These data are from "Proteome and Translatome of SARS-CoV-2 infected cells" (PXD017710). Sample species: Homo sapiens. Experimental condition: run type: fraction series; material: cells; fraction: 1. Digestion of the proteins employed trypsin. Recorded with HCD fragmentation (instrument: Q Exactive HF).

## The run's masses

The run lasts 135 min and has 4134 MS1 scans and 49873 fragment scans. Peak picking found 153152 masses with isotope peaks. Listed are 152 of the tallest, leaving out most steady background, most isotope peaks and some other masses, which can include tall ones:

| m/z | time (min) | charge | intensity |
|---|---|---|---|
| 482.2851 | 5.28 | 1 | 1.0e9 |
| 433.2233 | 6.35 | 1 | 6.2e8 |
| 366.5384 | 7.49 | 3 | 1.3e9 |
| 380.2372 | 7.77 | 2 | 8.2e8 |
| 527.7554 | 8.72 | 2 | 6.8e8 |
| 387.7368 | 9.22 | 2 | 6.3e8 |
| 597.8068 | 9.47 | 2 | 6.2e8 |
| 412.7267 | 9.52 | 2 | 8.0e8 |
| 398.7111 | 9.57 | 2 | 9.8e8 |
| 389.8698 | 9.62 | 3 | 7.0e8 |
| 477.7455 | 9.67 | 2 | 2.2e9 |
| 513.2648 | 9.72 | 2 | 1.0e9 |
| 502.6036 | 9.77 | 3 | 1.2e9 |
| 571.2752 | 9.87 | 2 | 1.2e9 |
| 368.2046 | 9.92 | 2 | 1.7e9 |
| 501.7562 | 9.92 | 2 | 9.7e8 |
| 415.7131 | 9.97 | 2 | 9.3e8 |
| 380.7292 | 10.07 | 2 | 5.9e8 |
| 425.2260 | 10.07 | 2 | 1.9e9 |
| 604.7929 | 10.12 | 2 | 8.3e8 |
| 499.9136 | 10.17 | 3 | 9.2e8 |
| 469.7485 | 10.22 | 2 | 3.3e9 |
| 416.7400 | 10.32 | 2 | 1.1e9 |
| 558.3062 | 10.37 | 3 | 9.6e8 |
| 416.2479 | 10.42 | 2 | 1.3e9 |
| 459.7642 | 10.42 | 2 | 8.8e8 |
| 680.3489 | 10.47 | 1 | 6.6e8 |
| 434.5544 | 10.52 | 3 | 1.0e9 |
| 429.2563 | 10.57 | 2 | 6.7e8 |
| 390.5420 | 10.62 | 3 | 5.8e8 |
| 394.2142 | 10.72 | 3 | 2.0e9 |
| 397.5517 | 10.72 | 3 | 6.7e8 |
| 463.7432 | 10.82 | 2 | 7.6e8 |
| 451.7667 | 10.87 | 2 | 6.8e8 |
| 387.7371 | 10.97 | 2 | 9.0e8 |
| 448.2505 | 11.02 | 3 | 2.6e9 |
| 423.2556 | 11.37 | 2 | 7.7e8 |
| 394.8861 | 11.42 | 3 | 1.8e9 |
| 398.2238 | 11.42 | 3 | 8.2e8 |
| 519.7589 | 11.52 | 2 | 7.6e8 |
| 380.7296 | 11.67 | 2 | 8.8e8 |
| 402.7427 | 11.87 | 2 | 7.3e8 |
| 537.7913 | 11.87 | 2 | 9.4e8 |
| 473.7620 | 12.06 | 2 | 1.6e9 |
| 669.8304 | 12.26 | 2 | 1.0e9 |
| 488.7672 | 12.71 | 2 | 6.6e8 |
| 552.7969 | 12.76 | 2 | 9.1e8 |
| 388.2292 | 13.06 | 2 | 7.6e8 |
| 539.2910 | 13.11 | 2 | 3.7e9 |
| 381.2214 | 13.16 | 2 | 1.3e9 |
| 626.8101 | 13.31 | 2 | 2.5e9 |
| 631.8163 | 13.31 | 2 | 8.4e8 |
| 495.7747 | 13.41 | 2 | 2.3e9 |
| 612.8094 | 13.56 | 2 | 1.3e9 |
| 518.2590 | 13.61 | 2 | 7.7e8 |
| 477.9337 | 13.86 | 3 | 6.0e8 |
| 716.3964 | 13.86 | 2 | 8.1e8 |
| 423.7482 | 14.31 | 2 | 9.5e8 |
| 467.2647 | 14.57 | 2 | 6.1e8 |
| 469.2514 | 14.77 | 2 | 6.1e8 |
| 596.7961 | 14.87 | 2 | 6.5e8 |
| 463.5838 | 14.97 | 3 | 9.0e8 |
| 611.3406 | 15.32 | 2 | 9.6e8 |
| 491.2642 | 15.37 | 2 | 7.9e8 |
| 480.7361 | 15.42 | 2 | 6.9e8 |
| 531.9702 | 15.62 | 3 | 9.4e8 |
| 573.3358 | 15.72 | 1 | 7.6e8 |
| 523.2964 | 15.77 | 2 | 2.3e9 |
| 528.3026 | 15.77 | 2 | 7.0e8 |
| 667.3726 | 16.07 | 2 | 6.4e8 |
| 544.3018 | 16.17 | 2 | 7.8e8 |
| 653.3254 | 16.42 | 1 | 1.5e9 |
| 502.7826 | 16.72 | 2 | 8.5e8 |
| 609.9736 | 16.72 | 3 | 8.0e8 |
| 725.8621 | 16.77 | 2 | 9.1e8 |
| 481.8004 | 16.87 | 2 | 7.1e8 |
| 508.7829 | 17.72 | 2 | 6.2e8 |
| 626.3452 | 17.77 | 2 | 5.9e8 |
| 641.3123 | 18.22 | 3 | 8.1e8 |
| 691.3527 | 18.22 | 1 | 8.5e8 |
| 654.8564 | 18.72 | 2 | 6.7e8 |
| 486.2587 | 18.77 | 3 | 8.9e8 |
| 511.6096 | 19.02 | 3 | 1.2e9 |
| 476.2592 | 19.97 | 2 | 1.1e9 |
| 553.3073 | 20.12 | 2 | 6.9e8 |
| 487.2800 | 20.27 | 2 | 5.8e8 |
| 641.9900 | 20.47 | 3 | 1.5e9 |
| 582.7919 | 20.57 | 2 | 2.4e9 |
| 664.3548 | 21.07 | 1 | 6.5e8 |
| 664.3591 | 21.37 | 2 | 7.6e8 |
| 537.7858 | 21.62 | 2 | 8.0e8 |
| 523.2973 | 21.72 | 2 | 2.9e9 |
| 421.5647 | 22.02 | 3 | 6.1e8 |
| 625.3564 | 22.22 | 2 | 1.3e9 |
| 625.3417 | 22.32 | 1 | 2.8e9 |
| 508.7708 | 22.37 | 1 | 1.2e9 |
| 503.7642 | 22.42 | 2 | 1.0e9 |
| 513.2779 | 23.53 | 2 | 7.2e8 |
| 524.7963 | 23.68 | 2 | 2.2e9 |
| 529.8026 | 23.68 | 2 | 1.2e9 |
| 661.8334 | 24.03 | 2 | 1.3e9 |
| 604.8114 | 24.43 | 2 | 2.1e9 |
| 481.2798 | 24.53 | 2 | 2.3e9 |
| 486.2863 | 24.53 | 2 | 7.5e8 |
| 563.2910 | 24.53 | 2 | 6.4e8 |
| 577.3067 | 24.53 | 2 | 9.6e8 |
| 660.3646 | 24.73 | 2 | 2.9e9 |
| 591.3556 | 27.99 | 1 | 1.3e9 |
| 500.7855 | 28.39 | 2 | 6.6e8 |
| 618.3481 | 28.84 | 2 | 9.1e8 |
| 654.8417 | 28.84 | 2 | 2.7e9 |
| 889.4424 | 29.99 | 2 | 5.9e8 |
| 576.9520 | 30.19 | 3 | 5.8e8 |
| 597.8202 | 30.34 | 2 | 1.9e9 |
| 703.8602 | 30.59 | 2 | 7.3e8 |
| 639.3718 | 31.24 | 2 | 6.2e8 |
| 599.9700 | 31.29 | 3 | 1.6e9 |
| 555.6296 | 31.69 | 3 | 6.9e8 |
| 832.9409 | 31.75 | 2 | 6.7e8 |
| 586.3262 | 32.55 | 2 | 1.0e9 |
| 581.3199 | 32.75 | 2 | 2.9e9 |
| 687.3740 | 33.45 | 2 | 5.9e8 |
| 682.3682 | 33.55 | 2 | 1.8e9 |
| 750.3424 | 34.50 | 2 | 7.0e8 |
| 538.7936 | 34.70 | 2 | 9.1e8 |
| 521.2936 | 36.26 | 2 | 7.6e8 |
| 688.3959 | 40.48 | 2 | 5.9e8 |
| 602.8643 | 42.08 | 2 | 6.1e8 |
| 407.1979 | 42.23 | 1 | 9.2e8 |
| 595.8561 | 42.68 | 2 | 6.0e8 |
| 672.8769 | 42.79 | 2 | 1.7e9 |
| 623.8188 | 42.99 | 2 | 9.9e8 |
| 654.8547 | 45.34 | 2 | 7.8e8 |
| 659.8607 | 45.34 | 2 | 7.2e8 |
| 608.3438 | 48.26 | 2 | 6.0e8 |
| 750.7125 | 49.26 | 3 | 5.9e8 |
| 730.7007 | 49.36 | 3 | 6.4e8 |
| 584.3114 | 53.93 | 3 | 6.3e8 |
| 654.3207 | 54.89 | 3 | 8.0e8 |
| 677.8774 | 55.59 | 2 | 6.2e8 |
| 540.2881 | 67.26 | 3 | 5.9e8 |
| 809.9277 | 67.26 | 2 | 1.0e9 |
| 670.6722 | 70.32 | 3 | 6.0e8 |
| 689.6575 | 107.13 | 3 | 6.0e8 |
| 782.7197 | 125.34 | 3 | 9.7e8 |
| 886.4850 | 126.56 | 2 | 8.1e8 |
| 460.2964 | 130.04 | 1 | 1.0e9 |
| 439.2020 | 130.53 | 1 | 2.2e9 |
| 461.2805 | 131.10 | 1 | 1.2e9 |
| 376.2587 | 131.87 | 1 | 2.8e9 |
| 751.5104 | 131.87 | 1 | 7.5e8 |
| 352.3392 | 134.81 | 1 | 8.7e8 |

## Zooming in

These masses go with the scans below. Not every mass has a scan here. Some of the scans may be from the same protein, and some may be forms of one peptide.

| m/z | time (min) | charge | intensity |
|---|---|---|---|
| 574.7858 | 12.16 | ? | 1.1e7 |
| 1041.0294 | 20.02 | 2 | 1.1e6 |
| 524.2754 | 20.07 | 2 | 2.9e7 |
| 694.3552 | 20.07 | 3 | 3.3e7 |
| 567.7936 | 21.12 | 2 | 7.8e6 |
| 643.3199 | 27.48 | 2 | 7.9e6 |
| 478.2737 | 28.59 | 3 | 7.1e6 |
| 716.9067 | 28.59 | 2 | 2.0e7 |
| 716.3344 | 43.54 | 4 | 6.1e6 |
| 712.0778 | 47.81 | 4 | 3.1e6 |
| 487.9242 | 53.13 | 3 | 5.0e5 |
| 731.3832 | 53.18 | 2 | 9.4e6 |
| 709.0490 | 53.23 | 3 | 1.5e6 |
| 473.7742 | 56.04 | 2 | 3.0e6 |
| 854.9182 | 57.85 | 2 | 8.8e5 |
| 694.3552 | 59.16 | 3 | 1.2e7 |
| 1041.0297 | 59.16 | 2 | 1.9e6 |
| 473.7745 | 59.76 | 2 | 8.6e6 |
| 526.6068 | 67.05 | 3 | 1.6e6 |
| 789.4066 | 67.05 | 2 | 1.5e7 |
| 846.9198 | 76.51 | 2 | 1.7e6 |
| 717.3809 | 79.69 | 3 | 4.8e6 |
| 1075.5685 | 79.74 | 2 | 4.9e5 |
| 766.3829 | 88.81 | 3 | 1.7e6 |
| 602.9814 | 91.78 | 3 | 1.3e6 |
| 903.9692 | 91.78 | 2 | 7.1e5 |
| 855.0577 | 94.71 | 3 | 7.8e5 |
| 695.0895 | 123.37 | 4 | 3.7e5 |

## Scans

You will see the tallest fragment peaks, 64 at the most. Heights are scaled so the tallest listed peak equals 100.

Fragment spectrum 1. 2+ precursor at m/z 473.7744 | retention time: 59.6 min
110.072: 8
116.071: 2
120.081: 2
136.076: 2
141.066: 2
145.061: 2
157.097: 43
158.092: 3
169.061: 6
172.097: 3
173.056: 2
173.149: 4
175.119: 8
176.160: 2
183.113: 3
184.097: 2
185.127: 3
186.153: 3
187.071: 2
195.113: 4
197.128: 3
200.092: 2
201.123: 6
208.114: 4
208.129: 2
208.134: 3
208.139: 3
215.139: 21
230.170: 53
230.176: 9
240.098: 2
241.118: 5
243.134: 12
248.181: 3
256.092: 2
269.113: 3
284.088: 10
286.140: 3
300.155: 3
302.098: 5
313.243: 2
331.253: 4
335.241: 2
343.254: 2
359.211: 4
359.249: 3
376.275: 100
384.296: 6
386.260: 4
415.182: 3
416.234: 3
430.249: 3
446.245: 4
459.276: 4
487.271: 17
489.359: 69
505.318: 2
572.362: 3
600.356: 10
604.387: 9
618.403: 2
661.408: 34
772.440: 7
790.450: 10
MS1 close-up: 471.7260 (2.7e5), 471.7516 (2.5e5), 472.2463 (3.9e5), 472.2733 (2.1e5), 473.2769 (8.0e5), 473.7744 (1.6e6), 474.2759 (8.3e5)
Candidate: [Acetyl]-SGLDGVK[TMT6plex]
Match probability: 95%
Protein: Testis-specific Y-encoded-like protein 1 (TSPYL1, Q9H0U9)
Matched peaks: y_1 +K[TMT6plex] at 376.275 | b_2 +[Acetyl]-SG at 187.071 | b_3 +L at 300.155 | b_4 +D at 415.182 | y_1-17 at 359.249 | b_2-18 at 169.061 | internal GLD at 286.140 | cleaved tag at 230.170

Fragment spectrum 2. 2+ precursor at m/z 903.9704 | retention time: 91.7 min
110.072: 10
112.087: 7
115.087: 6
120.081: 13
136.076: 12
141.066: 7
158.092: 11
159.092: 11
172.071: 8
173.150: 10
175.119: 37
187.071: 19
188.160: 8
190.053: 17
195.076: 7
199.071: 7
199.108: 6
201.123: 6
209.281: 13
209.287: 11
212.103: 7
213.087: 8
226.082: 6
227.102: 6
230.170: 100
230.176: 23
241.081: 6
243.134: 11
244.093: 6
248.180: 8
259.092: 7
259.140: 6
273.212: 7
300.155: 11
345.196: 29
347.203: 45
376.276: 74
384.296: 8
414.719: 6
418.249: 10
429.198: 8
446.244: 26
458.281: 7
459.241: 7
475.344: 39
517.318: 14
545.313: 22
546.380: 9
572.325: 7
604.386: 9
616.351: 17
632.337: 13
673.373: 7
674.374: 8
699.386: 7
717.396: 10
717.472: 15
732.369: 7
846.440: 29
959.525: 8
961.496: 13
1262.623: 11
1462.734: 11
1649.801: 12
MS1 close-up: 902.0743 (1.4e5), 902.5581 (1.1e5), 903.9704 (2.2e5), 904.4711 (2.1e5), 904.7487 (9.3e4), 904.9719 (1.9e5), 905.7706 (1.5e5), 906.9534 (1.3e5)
Candidate: [TMT6plex]-DTVATQ[Deamidated]LSEAVDATR
Match probability: 99%
Protein: Perilipin-3 (PLIN3, O60664)
Matched peaks: y_1 +R at 175.119 | y_3 +AT at 347.203 | y_6 +AVD at 632.337 | y_9 +LSE at 961.496 | y_12 +ATQ[Deamidated] at 1262.623 | y_14 +TV at 1462.734 | b_1 +[TMT6plex]-D at 345.196 | b_2 +T at 446.244 | b_3 +V at 545.313 | b_4 +A at 616.351 | b_5 +T at 717.396 | b_6 +Q[Deamidated] at 846.440 | b_7 +L at 959.525 | y_1-17 at 158.092 | y_2-17 at 259.140 | b_5-18 at 699.386 | a_2 at 418.249 | a_3 at 517.318 | internal EAV at 300.155 | immonium R-17 at 112.087 | cleaved tag at 230.170

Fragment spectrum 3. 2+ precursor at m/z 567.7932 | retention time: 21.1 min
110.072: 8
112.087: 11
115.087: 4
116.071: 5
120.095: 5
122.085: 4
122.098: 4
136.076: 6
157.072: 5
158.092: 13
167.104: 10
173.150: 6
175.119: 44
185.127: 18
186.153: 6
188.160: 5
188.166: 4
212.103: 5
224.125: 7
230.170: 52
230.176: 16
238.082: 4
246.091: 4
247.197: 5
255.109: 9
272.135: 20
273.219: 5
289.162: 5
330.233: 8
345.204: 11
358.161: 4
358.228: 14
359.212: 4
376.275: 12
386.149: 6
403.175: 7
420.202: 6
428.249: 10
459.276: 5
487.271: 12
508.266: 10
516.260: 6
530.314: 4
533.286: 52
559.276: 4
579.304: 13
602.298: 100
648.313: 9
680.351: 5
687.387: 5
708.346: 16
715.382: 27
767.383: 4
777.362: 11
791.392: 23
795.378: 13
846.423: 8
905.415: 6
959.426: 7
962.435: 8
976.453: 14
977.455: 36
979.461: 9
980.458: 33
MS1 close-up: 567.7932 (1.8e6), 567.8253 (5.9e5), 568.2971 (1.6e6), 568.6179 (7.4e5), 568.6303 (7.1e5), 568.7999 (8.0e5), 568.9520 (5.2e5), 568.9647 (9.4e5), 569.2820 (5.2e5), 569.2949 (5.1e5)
Candidate: [TMT6plex]-QEDIMNR
Match probability: 99%
Protein: Nuclear pore complex protein Nup88 (NUP88, Q99567)
Matched peaks: y_1 +R at 175.119 | y_2 +N at 289.162 | y_3 +M at 420.202 | y_4 +I at 533.286 | y_5 +D at 648.313 | y_6 +E at 777.362 | b_1 +[TMT6plex]-Q at 358.228 | b_2 +E at 487.271 | b_3 +D at 602.298 | b_4 +I at 715.382 | b_5 +M at 846.423 | y_1-17 at 158.092 | y_2-17 at 272.135 | y_3-17 at 403.175 | y_4-17 at 516.260 | a_1 at 330.233 | a_2 at 459.276 | a_4 at 687.387 | precursor-17^2+ at 559.276 | internal MN at 246.091 | internal EDI at 358.161 | immonium R-17 at 112.087 | cleaved tag at 230.170

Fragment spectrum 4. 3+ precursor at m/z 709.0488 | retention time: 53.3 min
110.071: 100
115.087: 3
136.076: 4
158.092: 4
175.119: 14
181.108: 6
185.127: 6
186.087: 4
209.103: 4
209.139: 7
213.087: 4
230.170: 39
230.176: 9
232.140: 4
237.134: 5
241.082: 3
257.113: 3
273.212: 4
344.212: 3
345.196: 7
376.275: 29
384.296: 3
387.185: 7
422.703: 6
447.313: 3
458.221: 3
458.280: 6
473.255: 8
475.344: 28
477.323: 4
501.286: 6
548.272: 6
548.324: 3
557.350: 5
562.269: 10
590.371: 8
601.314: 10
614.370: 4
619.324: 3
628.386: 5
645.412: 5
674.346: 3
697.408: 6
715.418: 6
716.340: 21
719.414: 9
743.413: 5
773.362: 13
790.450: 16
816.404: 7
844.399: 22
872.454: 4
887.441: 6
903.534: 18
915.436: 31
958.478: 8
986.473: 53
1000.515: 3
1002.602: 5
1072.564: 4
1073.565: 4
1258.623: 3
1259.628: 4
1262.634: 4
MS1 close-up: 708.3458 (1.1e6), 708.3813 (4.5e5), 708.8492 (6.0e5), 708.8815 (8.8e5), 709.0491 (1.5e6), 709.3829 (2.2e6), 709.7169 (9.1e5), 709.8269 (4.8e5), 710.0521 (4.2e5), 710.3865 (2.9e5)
Candidate: [TMT6plex]-NEQN[Deamidated]GAAAHVIAEDVK[TMT6plex]
Match probability: 99%
Protein: DNA-directed RNA polymerase II subunit RPB1 (POLR2A, P24928)
Matched peaks: y_1 +K[TMT6plex] at 376.275 | y_2 +V at 475.344 | y_3 +D at 590.371 | y_4 +E at 719.414 | y_5 +A at 790.450 | y_6 +I at 903.534 | y_7 +V at 1002.602 | b_1 +[TMT6plex]-N at 344.212 | b_2 +E at 473.255 | b_3 +Q at 601.314 | b_4 +N[Deamidated] at 716.340 | b_5 +G at 773.362 | b_6 +A at 844.399 | b_7 +A at 915.436 | b_8 +A at 986.473 | b_9^2+ +H at 562.269 | a_6 at 816.404 | a_7 at 887.441 | a_8 at 958.478 | internal AH-28 at 181.108 | internal IA at 185.127 | internal AH at 209.103 | internal HV-28 at 209.139 | internal HV at 237.134 | immonium H at 110.071 | cleaved tag at 230.170

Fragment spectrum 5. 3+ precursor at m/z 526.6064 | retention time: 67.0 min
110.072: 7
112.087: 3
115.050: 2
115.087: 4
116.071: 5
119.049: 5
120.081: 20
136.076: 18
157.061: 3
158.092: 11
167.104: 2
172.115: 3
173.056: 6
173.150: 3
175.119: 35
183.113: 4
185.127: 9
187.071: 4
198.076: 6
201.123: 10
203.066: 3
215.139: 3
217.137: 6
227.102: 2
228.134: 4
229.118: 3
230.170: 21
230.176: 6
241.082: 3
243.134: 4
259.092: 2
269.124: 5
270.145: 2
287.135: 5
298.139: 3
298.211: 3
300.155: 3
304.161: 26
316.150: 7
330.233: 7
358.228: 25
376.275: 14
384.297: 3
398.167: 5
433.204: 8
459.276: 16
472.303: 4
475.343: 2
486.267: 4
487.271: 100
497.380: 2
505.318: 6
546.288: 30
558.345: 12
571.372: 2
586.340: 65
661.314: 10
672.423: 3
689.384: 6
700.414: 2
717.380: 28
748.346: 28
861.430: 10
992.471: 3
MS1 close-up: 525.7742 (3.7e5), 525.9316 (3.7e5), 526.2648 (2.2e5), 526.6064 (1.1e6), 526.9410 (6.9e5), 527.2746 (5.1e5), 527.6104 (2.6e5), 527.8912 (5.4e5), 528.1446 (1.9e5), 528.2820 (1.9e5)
Candidate: [TMT6plex]-QEVMISDLEER
Match probability: 99%
Protein: Myosin-10 (MYH10, P35580)
Matched peaks: y_1 +R at 175.119 | y_2 +E at 304.161 | y_3 +E at 433.204 | y_4 +L at 546.288 | y_5 +D at 661.314 | y_6 +S at 748.346 | y_7 +I at 861.430 | y_8 +M at 992.471 | b_1 +[TMT6plex]-Q at 358.228 | b_2 +E at 487.271 | b_3 +V at 586.340 | b_4 +M at 717.380 | y_1-17 at 158.092 | y_2-17 at 287.135 | a_1 at 330.233 | a_2 at 459.276 | a_3 at 558.345 | a_4 at 689.384 | internal IS-18 at 183.113 | internal IS at 201.123 | internal SD at 203.066 | internal LE-28 at 215.139 | internal EV at 229.118 | internal EE-18 at 241.082 | internal LE at 243.134 | internal EE at 259.092 | internal ISD-18 at 298.139 | internal ISD at 316.150 | immonium R-17 at 112.087 | cleaved tag at 230.170

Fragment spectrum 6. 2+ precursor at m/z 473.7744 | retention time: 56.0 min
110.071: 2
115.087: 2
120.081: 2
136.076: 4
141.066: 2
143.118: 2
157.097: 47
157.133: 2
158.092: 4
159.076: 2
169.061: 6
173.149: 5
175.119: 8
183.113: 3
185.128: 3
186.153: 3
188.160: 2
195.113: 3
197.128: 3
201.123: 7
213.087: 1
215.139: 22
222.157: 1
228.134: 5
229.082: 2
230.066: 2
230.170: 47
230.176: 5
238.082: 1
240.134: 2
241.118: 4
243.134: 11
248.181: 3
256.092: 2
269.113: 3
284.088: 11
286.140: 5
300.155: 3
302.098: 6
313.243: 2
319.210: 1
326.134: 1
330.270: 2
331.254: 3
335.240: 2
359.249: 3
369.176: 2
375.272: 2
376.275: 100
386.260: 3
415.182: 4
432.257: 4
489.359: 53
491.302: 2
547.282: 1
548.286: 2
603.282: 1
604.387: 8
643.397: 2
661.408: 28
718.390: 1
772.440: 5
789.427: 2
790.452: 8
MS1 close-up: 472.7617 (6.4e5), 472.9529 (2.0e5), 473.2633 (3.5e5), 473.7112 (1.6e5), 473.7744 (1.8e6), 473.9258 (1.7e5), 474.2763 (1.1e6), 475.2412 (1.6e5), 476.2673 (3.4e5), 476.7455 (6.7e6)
The same precursor as scan 1, but 4 min earlier. Recurring here: scan 1's b_3, b_4 and y_1.
Candidate: [Acetyl]-SGLDGVK[TMT6plex]
Match probability: 90%
Protein: Testis-specific Y-encoded-like protein 1 (TSPYL1, Q9H0U9)
Matched peaks: y_1 +K[TMT6plex] at 376.275 | b_3 +[Acetyl]-SGL at 300.155 | b_4 +D at 415.182 | y_1-17 at 359.249 | b_2-18 at 169.061 | a_2 at 159.076 | internal GLD at 286.140 | cleaved tag at 230.170

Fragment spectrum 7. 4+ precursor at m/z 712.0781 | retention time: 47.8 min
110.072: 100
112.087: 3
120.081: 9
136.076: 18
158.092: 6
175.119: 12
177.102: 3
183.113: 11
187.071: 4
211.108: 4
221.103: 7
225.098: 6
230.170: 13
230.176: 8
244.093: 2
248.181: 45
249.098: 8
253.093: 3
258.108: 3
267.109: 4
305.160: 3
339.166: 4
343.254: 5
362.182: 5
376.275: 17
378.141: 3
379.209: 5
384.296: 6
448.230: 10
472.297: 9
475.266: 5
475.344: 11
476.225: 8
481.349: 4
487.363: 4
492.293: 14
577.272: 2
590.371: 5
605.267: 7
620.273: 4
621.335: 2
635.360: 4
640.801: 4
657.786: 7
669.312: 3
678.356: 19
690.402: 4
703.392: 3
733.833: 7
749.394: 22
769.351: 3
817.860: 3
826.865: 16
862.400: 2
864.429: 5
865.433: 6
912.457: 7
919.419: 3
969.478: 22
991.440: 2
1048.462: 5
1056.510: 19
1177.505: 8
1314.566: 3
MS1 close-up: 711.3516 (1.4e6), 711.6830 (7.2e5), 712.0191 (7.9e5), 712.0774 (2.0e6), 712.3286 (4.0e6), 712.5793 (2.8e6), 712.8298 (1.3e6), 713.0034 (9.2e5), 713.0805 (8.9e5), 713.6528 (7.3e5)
Candidate: [TMT6plex]-QVQ[Ammonia-loss]HEESTEGEADHSGYAGELGFR
Match probability: 35%
Other candidates: [TMT6plex]-Q[Ammonia-loss]VQHEESTEGEADHSGYAGELGFR (35%); none of these (30%)
The peaks do not settle the modification site.
Protein: Ubiquitin recognition factor in ER-associated degradation protein 1 (UFD1, Q92890), if the peptide is right
Matched peaks for the leading candidate: y_1 +R at 175.119 | y_3 +GF at 379.209 | y_4 +L at 492.293 | y_5 +E at 621.335 | y_6 +G at 678.356 | y_7 +A at 749.394 | y_8 +Y at 912.457 | y_9 +G at 969.478 | y_10 +S at 1056.510 | b_9^2+ at 640.801 | b_10^2+ +G at 669.312 | b_11^2+ +E at 733.833 | b_12^2+ +A at 769.351 | b_13^2+ +D at 826.865 | b_20^2+ at 1177.505 | y_1-17 at 158.092 | y_2-17 at 305.160 | y_3-17 at 362.182 | y_4-17 at 475.266 | b_13-18^2+ at 817.860 | internal VQ[Ammonia-loss]-28 at 183.113 | internal EG at 187.071 | internal VQ[Ammonia-loss] at 211.108 | internal Q[Ammonia-loss]H-28 at 221.103 | internal HS at 225.098 | internal Q[Ammonia-loss]H at 249.098 | internal DH at 253.093 | internal GEA at 258.108 | internal HE at 267.109 | internal Q[Ammonia-loss]HE at 378.141 | immonium H at 110.072 | immonium R-17 at 112.087 | immonium F at 120.081 | immonium Y at 136.076 | cleaved tag at 230.170

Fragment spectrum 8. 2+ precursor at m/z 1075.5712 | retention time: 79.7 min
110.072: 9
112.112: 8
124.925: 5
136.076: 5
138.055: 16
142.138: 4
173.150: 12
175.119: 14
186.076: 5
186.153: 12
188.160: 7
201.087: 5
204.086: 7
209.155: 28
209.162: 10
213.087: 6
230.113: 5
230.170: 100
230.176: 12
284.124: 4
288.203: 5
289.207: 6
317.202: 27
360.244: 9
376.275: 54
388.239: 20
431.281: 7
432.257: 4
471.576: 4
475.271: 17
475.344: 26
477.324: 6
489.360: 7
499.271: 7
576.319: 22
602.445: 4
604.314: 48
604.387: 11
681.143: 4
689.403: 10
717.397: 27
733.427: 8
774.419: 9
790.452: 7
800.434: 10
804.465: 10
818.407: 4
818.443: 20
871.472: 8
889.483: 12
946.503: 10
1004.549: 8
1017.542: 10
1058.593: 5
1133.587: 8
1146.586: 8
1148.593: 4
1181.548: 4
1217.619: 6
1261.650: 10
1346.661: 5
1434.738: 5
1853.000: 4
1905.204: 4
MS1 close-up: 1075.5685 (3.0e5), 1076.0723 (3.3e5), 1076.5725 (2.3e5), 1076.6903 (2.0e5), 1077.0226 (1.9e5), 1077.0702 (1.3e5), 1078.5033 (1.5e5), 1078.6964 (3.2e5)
Candidate: [TMT6plex]-SASELTAGAEAEAEEVK[TMT6plex]
Match probability: 99%
Protein: Testis-specific Y-encoded-like protein 1 (TSPYL1, Q9H0U9)
Matched peaks: y_1 +K[TMT6plex] at 376.275 | y_2 +V at 475.344 | y_3 +E at 604.387 | y_4 +E at 733.427 | y_5 +A at 804.465 | y_7 +AE at 1004.549 | y_8 +E at 1133.587 | y_10 +GA at 1261.650 | b_1 +[TMT6plex]-S at 317.202 | b_2 +A at 388.239 | b_3 +S at 475.271 | b_4 +E at 604.314 | b_5 +L at 717.397 | b_6 +T at 818.443 | b_7 +A at 889.483 | b_8 +G at 946.503 | b_9 +A at 1017.542 | b_10 +E at 1146.586 | b_11 +A at 1217.619 | b_12 +E at 1346.661 | b_6-18 at 800.434 | b_7-18 at 871.472 | a_1 at 289.207 | a_2 at 360.244 | a_4 at 576.319 | a_5 at 689.403 | a_6 at 790.452 | internal AE at 201.087 | internal TAG at 230.113 | cleaved tag at 230.170

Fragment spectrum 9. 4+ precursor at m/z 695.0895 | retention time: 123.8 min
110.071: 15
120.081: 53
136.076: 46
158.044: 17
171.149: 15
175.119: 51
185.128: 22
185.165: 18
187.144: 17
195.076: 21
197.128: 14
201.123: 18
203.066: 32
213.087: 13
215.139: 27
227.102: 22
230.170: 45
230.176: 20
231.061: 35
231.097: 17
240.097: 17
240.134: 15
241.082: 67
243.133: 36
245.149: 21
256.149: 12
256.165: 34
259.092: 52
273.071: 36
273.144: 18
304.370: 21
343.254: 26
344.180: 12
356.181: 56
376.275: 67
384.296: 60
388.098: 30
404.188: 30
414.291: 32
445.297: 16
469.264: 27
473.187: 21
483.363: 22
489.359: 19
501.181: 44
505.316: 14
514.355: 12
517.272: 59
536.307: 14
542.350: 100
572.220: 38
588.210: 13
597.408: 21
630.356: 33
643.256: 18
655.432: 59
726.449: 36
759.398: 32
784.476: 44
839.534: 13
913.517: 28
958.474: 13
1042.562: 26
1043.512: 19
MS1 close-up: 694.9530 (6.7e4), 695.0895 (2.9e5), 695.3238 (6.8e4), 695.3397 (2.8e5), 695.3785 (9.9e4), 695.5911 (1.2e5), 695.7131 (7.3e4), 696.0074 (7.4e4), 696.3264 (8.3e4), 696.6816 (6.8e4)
Candidate: [TMT6plex]-IAQLEEELEEEQSNM[Oxidation]ELLNDR
Match probability: 99%
Protein: Myosin-10 (MYH10, P35580)
Matched peaks: y_1 +R at 175.119 | y_3 +ND at 404.188 | y_4 +L at 517.272 | y_5 +L at 630.356 | y_6 +E at 759.398 | b_1 +[TMT6plex]-I at 343.254 | b_2 +A at 414.291 | b_3 +Q at 542.350 | b_4 +L at 655.432 | b_5 +E at 784.476 | b_6 +E at 913.517 | b_7 +E at 1042.562 | y_9-64 at 1043.512 | a_3 at 514.355 | cleaved tag at 230.170

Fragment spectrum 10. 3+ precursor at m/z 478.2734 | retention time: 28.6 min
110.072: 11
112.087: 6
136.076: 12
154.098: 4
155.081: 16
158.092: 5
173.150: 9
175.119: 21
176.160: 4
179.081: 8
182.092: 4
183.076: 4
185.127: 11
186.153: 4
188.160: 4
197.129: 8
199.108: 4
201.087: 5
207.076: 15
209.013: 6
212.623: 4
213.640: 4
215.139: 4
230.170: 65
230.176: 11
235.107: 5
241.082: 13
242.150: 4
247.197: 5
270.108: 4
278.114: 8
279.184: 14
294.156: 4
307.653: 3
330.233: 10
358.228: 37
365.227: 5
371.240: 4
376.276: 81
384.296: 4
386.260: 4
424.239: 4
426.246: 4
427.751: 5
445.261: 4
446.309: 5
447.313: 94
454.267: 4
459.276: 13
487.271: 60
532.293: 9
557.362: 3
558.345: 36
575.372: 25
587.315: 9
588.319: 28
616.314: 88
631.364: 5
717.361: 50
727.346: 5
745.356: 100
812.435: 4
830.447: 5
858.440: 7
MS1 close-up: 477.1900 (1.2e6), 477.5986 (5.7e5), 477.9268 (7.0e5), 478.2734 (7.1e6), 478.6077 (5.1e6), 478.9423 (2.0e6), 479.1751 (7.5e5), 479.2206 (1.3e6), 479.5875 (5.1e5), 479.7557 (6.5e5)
Candidate: [TMT6plex]-QEEELQAK[TMT6plex]
Match probability: 99%
Protein: Myosin-10 (MYH10, P35580)
Matched peaks: y_1 +K[TMT6plex] at 376.276 | y_2 +A at 447.313 | y_3 +Q at 575.372 | b_1 +[TMT6plex]-Q at 358.228 | b_2 +E at 487.271 | b_3 +E at 616.314 | b_4 +E at 745.356 | b_5 +L at 858.440 | y_3-18 at 557.362 | y_3-17 at 558.345 | b_4-18 at 727.346 | a_1 at 330.233 | a_2 at 459.276 | a_3 at 588.319 | a_4 at 717.361 | a_5 at 830.447 | internal LQ at 242.150 | cleaved tag at 230.170

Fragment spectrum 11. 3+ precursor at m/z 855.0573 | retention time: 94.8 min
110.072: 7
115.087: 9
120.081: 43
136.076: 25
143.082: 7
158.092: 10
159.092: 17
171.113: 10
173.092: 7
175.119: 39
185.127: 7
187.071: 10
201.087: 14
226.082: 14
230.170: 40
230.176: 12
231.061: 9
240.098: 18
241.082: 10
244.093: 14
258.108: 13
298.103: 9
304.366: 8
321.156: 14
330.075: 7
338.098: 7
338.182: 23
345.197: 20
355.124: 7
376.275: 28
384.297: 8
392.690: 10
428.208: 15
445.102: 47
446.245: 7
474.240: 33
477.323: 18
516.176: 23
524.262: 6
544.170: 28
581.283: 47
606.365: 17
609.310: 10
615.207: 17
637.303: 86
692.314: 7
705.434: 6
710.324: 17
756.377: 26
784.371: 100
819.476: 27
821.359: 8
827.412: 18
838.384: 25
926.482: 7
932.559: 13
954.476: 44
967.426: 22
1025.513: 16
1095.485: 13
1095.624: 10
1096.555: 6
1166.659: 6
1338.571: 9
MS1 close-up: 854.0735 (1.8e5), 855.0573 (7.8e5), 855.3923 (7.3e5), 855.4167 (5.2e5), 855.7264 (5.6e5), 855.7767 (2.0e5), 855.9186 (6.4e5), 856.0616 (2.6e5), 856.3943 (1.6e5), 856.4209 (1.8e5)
Candidate: [TMT6plex]-DEYFAVAAENEQEQEGWYR
Match probability: 99%
Protein: Insulin receptor substrate 2 (IRS2, Q9Y4H2)
Matched peaks: y_1 +R at 175.119 | y_2 +Y at 338.182 | y_3 +W at 524.262 | y_4 +G at 581.283 | y_5 +E at 710.324 | y_6 +Q at 838.384 | y_7 +E at 967.426 | y_8 +Q at 1095.485 | y_10 +NE at 1338.571 | b_1 +[TMT6plex]-D at 345.197 | b_2 +E at 474.240 | b_3 +Y at 637.303 | b_4 +F at 784.371 | b_6 +AV at 954.476 | b_7 +A at 1025.513 | b_8 +A at 1096.555 | y_1-17 at 158.092 | y_2-17 at 321.156 | y_5-18 at 692.314 | y_6-17 at 821.359 | a_2 at 446.245 | a_3 at 609.310 | a_4 at 756.377 | a_6 at 926.482 | internal AA-28 at 115.087 | internal AA at 143.082 | internal AV at 171.113 | internal AE-28 at 173.092 | internal EG at 187.071 | internal AE at 201.087 | internal EN-18 at 226.082 | internal EQ-18 at 240.098 | internal EN at 244.093 | internal EQ at 258.108 | immonium F at 120.081 | immonium Y at 136.076 | immonium W at 159.092 | cleaved tag at 230.170

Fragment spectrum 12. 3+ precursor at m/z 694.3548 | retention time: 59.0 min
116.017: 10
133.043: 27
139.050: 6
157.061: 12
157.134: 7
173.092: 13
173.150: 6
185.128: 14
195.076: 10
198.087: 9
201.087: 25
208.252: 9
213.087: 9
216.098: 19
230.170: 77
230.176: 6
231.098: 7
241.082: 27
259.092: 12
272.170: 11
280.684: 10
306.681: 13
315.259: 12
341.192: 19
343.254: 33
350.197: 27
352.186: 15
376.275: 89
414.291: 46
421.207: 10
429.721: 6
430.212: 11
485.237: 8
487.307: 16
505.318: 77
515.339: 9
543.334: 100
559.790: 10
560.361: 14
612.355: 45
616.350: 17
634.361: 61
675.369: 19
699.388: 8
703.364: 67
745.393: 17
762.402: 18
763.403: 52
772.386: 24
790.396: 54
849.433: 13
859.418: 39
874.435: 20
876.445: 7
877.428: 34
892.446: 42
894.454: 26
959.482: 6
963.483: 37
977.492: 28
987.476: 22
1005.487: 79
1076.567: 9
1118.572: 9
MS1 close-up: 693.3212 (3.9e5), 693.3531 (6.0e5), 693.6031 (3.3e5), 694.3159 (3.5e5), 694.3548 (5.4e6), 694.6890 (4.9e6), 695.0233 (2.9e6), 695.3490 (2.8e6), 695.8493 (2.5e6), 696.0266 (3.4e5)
Candidate: [TMT6plex]-IAEC[Carbamidomethyl]SSQLAEEEEK[TMT6plex]
Match probability: 99%
Protein: Myosin-10 (MYH10, P35580)
Matched peaks: y_1 +K[TMT6plex] at 376.275 | y_2 +E at 505.318 | y_3 +E at 634.361 | y_4 +E at 763.403 | y_5 +E at 892.446 | y_6 +A at 963.483 | y_7 +L at 1076.567 | b_1 +[TMT6plex]-I at 343.254 | b_2 +A at 414.291 | b_3 +E at 543.334 | b_4 +C[Carbamidomethyl] at 703.364 | b_5 +S at 790.396 | b_6 +S at 877.428 | b_7 +Q at 1005.487 | b_8 +L at 1118.572 | y_2-18 at 487.307 | y_3-18 at 616.350 | y_4-18 at 745.393 | y_5-18 at 874.435 | b_5-18 at 772.386 | b_6-18 at 859.418 | b_7-18 at 987.476 | a_1 at 315.259 | a_3 at 515.339 | a_4 at 675.369 | a_5 at 762.402 | a_6 at 849.433 | a_7 at 977.492 | internal LA-28 at 157.134 | internal AE-28 at 173.092 | internal LA at 185.128 | internal SQ-18 at 198.087 | internal AE at 201.087 | internal SQ at 216.098 | internal EE-28 at 231.098 | internal EE-18 at 241.082 | internal EE at 259.092 | immonium C(cam) at 133.043 | cleaved tag at 230.170

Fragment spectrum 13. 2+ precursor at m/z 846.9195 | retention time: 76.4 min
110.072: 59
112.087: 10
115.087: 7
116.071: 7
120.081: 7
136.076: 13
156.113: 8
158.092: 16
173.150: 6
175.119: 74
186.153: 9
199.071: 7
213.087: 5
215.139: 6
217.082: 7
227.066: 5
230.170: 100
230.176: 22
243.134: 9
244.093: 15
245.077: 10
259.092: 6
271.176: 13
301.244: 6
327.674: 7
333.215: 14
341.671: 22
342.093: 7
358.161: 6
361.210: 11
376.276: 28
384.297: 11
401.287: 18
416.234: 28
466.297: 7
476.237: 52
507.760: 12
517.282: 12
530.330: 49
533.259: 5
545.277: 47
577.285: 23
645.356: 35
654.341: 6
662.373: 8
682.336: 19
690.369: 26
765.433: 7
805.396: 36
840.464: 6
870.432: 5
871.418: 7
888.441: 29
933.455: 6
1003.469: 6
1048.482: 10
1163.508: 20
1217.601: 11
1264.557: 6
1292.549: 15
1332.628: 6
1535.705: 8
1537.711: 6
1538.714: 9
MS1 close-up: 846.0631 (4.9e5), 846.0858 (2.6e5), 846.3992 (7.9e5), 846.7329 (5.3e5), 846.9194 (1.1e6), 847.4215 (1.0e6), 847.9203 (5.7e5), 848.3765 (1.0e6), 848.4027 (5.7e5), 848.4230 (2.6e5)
Candidate: [TMT6plex]-MDTIDQDDELIR
Match probability: 99%
Protein: Ubiquitin carboxyl-terminal hydrolase 9X (USP9X, Q93008)
Matched peaks: y_1 +R at 175.119 | y_3 +LI at 401.287 | y_4 +E at 530.330 | y_5 +D at 645.356 | y_7 +QD at 888.441 | y_8 +D at 1003.469 | y_10 +TI at 1217.601 | y_11 +D at 1332.628 | b_1 +[TMT6plex]-M at 361.210 | b_2 +D at 476.237 | b_3 +T at 577.285 | b_4 +I at 690.369 | b_5 +D at 805.396 | b_6 +Q at 933.455 | b_7 +D at 1048.482 | b_8 +D at 1163.508 | b_9 +E at 1292.549 | y_1-17 at 158.092 | y_2-17 at 271.176 | y_7-18 at 870.432 | y_7-17 at 871.418 | a_1 at 333.215 | a_4 at 662.373 | a_9 at 1264.557 | internal DT-18 at 199.071 | internal TI at 215.139 | internal DT at 217.082 | internal DE-18 at 227.066 | internal EL at 243.134 | internal DQ at 244.093 | internal DE at 245.077 | internal DEL at 358.161 | immonium R-17 at 112.087 | cleaved tag at 230.170

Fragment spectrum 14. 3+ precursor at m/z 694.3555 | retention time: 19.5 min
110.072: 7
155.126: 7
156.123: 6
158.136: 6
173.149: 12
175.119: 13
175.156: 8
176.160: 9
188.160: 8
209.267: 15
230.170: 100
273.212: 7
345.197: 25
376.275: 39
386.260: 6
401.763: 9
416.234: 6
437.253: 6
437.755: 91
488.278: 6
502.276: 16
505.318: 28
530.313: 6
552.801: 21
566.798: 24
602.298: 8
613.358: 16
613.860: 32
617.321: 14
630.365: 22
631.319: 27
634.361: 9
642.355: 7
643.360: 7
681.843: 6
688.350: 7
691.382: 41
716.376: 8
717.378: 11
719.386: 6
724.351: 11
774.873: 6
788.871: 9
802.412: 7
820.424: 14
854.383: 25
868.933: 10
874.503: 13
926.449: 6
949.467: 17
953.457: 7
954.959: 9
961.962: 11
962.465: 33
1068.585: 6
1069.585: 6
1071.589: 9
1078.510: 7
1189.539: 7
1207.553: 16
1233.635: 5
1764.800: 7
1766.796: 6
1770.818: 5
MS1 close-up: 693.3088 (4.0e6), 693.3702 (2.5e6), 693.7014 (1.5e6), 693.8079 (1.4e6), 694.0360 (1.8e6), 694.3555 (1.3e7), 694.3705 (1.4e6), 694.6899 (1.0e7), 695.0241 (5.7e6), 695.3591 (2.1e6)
Candidate: [TMT6plex]-DK[TMT6plex]GDEEEEGEEK[TMT6plex]
Match probability: 99%
Protein: Calnexin (CANX, P27824)
Matched peaks: y_1 +K[TMT6plex] at 376.275 | y_2 +E at 505.318 | y_3 +E at 634.361 | y_4 +G at 691.382 | y_5 +E at 820.424 | y_6 +E at 949.467 | y_7 +E at 1078.510 | y_8 +E at 1207.553 | y_11^2+ +K[TMT6plex]GD at 868.933 | b_1 +[TMT6plex]-D at 345.197 | b_4 +K[TMT6plex]GD at 874.503 | b_4^2+ at 437.755 | b_5^2+ +E at 502.276 | b_6^2+ +E at 566.798 | b_7^2+ +E at 631.319 | b_9^2+ +EG at 724.351 | b_10^2+ +E at 788.871 | y_5-18 at 802.412 | y_8-18 at 1189.539 | precursor-18^3+ at 688.350 | internal K[TMT6plex]GD at 530.313 | cleaved tag at 230.170

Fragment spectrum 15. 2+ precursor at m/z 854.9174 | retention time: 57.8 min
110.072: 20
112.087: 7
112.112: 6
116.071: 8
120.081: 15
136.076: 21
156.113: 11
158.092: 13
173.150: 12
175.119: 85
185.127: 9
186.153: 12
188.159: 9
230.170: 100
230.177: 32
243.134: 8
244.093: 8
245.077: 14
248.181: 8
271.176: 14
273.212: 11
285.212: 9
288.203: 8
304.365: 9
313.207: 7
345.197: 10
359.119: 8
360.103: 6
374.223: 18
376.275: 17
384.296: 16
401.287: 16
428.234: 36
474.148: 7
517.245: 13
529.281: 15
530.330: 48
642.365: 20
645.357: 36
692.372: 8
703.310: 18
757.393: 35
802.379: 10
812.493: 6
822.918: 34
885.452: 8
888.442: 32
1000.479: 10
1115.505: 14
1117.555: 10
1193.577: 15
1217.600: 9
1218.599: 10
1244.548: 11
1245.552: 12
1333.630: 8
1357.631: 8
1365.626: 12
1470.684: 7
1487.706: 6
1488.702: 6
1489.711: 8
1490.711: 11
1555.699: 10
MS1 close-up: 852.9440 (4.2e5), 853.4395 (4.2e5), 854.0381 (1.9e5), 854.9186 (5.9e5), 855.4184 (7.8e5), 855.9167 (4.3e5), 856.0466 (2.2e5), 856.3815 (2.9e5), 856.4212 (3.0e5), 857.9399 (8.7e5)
Against scan 13, the neutral mass is about 16.00 Da heavier. Recurring here: scan 13's y_1, y_3, y_4, y_5, y_7 and y_10.
Candidate: [TMT6plex]-M[Oxidation]DTIDQDDELIR
Match probability: 99%
Protein: Ubiquitin carboxyl-terminal hydrolase 9X (USP9X, Q93008)
Matched peaks: y_1 +R at 175.119 | y_2 +I at 288.203 | y_3 +L at 401.287 | y_4 +E at 530.330 | y_5 +D at 645.357 | y_7 +QD at 888.442 | y_10 +TID at 1217.600 | y_1-17 at 158.092 | y_2-17 at 271.176 | b_2-64 at 428.234 | b_3-64 at 529.281 | b_4-64 at 642.365 | b_5-64 at 757.393 | b_6-64 at 885.452 | b_7-64 at 1000.479 | b_8-64 at 1115.505 | b_9-64 at 1244.548 | b_10-64 at 1357.631 | precursor-64^2+ at 822.918 | internal DQD at 359.119 | internal DDE at 360.103 | internal DQDD at 474.148 | immonium R-17 at 112.087 | cleaved tag at 230.170 | y_10 M+1 at 1218.599 | b_9-64 M+1 at 1245.552

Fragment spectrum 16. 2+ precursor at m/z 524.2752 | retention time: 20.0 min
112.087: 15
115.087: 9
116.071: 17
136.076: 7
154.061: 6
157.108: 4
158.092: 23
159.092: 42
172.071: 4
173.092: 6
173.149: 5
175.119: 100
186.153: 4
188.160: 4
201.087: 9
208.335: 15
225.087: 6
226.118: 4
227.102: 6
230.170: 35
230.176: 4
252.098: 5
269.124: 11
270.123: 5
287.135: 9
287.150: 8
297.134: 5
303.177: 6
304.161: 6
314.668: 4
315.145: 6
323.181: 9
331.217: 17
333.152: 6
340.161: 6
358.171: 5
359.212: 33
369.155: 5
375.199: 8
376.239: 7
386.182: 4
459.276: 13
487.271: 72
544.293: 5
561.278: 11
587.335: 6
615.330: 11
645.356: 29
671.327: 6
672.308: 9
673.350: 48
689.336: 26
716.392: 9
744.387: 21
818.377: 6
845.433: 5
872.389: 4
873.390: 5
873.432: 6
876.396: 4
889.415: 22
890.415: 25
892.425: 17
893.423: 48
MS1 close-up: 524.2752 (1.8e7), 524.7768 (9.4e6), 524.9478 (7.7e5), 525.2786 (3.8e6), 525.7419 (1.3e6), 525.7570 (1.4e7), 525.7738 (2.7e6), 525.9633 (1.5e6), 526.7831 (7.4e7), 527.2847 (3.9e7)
Candidate: not identified

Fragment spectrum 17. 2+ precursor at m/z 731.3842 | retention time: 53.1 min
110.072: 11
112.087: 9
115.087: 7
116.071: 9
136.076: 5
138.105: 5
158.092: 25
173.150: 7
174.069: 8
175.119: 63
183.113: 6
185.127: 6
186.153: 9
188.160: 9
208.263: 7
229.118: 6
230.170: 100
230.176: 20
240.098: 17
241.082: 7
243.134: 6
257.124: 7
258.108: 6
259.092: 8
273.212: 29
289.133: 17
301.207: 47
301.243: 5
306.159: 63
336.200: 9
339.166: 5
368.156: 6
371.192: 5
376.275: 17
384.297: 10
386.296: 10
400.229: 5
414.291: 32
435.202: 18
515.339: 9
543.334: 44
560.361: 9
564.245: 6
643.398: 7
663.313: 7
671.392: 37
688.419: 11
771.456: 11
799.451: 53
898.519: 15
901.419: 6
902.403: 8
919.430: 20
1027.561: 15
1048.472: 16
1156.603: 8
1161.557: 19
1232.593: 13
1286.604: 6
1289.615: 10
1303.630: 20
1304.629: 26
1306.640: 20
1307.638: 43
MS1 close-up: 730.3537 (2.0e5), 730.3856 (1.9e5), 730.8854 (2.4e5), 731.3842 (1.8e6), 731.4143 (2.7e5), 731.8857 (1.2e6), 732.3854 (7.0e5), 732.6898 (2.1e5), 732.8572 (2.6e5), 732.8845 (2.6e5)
Candidate: [TMT6plex]-ALEQQVEEMR
Match probability: 99%
Protein: Myosin-10 (MYH10, P35580)
Matched peaks: y_1 +R at 175.119 | y_2 +M at 306.159 | y_3 +E at 435.202 | y_4 +E at 564.245 | y_5 +V at 663.313 | y_7 +QQ at 919.430 | y_8 +E at 1048.472 | y_9 +L at 1161.557 | b_1 +[TMT6plex]-A at 301.207 | b_2 +L at 414.291 | b_3 +E at 543.334 | b_4 +Q at 671.392 | b_5 +Q at 799.451 | b_6 +V at 898.519 | b_7 +E at 1027.561 | b_8 +E at 1156.603 | y_1-17 at 158.092 | y_2-17 at 289.133 | y_7-18 at 901.419 | y_7-17 at 902.403 | a_1 at 273.212 | a_2 at 386.296 | a_3 at 515.339 | a_4 at 643.398 | a_5 at 771.456 | internal VE at 229.118 | internal EQ-18 at 240.098 | internal EE-18 at 241.082 | internal LE at 243.134 | internal QQ at 257.124 | internal EQ at 258.108 | internal EE at 259.092 | internal LEQ at 371.192 | immonium R-17 at 112.087 | cleaved tag at 230.170

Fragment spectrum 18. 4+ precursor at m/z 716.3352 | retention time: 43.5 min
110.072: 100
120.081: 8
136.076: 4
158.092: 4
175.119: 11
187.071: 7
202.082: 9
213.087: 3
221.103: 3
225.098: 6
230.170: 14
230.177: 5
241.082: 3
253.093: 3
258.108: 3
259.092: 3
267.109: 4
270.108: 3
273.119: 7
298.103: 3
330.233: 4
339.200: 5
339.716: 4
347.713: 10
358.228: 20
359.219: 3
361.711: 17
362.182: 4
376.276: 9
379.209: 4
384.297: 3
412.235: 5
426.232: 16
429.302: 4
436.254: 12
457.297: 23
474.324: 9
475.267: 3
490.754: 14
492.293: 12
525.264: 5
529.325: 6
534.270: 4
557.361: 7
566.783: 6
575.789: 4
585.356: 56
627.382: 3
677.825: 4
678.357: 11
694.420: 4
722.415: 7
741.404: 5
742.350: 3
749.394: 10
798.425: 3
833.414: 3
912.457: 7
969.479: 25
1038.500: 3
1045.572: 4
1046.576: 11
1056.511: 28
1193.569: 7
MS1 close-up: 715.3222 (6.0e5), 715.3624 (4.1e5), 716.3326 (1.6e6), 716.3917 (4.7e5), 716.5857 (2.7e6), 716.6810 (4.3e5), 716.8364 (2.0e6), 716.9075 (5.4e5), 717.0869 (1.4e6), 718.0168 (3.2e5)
Candidate: [TMT6plex]-QVQHEESTEGEADHSGYAGELGFR
Match probability: 99%
Protein: Ubiquitin recognition factor in ER-associated degradation protein 1 (UFD1, Q92890)
Matched peaks: y_1 +R at 175.119 | y_3 +GF at 379.209 | y_4 +L at 492.293 | y_6 +GE at 678.357 | y_7 +A at 749.394 | y_8 +Y at 912.457 | y_9 +G at 969.479 | y_10 +S at 1056.511 | y_11 +H at 1193.569 | b_1 +[TMT6plex]-Q at 358.228 | b_2 +V at 457.297 | b_3 +Q at 585.356 | b_4 +H at 722.415 | b_4^2+ at 361.711 | b_5^2+ +E at 426.232 | b_6^2+ +E at 490.754 | b_7^2+ +S at 534.270 | b_10^2+ +TEG at 677.825 | b_11^2+ +E at 742.350 | y_1-17 at 158.092 | y_3-17 at 362.182 | y_4-17 at 475.267 | y_10-18 at 1038.500 | b_7-18^2+ at 525.264 | b_8-18^2+ at 575.789 | a_1 at 330.233 | a_2 at 429.302 | a_3 at 557.361 | a_4 at 694.420 | internal EG at 187.071 | internal HS at 225.098 | internal EE-18 at 241.082 | internal DH at 253.093 | internal GEA at 258.108 | internal EE at 259.092 | internal HE at 267.109 | immonium H at 110.072 | immonium F at 120.081 | immonium Y at 136.076 | cleaved tag at 230.170

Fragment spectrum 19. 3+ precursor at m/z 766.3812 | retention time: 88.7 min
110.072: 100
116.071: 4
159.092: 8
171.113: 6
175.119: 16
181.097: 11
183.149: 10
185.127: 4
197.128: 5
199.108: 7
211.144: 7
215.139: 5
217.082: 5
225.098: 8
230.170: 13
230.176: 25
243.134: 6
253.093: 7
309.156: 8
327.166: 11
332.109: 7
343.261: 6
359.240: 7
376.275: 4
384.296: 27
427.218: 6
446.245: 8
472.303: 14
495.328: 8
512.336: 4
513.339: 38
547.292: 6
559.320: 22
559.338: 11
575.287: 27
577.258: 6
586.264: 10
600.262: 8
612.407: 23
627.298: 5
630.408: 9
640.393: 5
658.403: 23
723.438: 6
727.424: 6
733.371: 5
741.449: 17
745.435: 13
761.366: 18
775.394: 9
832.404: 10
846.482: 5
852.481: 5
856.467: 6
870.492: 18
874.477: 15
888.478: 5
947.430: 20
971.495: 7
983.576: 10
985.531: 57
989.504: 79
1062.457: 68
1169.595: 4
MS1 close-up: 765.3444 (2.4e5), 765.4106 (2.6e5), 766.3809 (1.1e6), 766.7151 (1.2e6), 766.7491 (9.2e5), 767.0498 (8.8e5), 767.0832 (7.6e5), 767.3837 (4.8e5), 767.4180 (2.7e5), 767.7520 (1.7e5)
Candidate: [TMT6plex]-SEEWADN[Deamidated]HLPLTDAELAR
Match probability: 99%
Protein: Perilipin-3 (PLIN3, O60664)
Matched peaks: y_1 +R at 175.119 | y_3 +LA at 359.240 | y_5 +AE at 559.320 | y_7 +TD at 775.394 | y_8 +L at 888.478 | y_9 +P at 985.531 | y_13^2+ at 733.371 | b_2 +[TMT6plex]-SE at 446.245 | b_3 +E at 575.287 | b_4 +W at 761.366 | b_5 +A at 832.404 | b_6 +D at 947.430 | b_7 +N[Deamidated] at 1062.457 | b_8^2+ +H at 600.262 | a_3 at 547.292 | internal LP-28 at 183.149 | internal LA at 185.127 | internal LT-18 at 197.128 | internal LP at 211.144 | internal LT at 215.139 | internal TD at 217.082 | internal N[Deamidated]H-28 at 225.098 | internal EL at 243.134 | internal N[Deamidated]H at 253.093 | internal PLTD at 427.218 | internal PLTDAE at 627.298 | immonium H at 110.072 | immonium W at 159.092 | cleaved tag at 230.170

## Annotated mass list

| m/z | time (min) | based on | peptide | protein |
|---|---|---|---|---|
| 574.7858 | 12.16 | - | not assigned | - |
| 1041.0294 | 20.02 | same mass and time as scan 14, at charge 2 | [TMT6plex]-DK[TMT6plex]GDEEEEGEEK[TMT6plex] | CANX |
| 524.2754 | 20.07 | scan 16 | not assigned | - |
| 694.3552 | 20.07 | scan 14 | [TMT6plex]-DK[TMT6plex]GDEEEEGEEK[TMT6plex] | CANX |
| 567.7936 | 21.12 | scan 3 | [TMT6plex]-QEDIMNR | NUP88 |
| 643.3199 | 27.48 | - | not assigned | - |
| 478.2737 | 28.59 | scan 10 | [TMT6plex]-QEEELQAK[TMT6plex] | MYH10 |
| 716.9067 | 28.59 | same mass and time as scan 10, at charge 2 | [TMT6plex]-QEEELQAK[TMT6plex] | MYH10 |
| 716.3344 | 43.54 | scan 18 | [TMT6plex]-QVQHEESTEGEADHSGYAGELGFR | UFD1 |
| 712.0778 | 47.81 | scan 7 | [TMT6plex]-QVQ[Ammonia-loss]HEESTEGEADHSGYAGELGFR (only a guess) | UFD1, if the peptide is right |
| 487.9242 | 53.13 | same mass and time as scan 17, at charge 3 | [TMT6plex]-ALEQQVEEMR | MYH10 |
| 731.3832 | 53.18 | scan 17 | [TMT6plex]-ALEQQVEEMR | MYH10 |
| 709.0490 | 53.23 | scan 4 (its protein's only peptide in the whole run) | [TMT6plex]-NEQN[Deamidated]GAAAHVIAEDVK[TMT6plex] | POLR2A (rests on one peptide) |
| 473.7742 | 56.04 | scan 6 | [Acetyl]-SGLDGVK[TMT6plex] | TSPYL1 |
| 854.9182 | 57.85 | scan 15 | [TMT6plex]-M[Oxidation]DTIDQDDELIR | USP9X |
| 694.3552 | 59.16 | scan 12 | [TMT6plex]-IAEC[Carbamidomethyl]SSQLAEEEEK[TMT6plex] | MYH10 |
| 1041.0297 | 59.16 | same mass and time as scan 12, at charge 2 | [TMT6plex]-IAEC[Carbamidomethyl]SSQLAEEEEK[TMT6plex] | MYH10 |
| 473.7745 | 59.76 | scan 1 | [Acetyl]-SGLDGVK[TMT6plex] | TSPYL1 |
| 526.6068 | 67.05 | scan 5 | [TMT6plex]-QEVMISDLEER | MYH10 |
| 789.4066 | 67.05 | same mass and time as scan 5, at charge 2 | [TMT6plex]-QEVMISDLEER | MYH10 |
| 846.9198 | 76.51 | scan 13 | [TMT6plex]-MDTIDQDDELIR | USP9X |
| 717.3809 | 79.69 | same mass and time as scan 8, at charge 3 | [TMT6plex]-SASELTAGAEAEAEEVK[TMT6plex] | TSPYL1 |
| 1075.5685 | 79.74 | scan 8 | [TMT6plex]-SASELTAGAEAEAEEVK[TMT6plex] | TSPYL1 |
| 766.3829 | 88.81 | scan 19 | [TMT6plex]-SEEWADN[Deamidated]HLPLTDAELAR | PLIN3 |
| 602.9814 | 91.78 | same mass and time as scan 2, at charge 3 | [TMT6plex]-DTVATQ[Deamidated]LSEAVDATR | PLIN3 |
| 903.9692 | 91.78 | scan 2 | [TMT6plex]-DTVATQ[Deamidated]LSEAVDATR | PLIN3 |
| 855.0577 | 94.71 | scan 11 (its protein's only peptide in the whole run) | [TMT6plex]-DEYFAVAAENEQEQEGWYR | IRS2 (rests on one peptide) |
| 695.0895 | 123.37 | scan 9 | [TMT6plex]-IAQLEEELEEEQSNM[Oxidation]ELLNDR | MYH10 |

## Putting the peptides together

- Scans 1, 6 and 8: 2 peptides of Testis-specific Y-encoded-like protein 1 (TSPYL1, Q9H0U9). These scans cover residues 2-8 and 140-156 of its 437 residues.
- Scans 2 and 19: 2 peptides of Perilipin-3 (PLIN3, O60664). These scans cover residues 141-155 and 196-213 of its 434 residues.
- Scans 5, 9, 10, 12 and 17: 5 peptides of Myosin-10 (MYH10, P35580). These scans cover residues 850-857, 1008-1021, 1032-1042, 1536-1545 and 1738-1758 of its 1976 residues.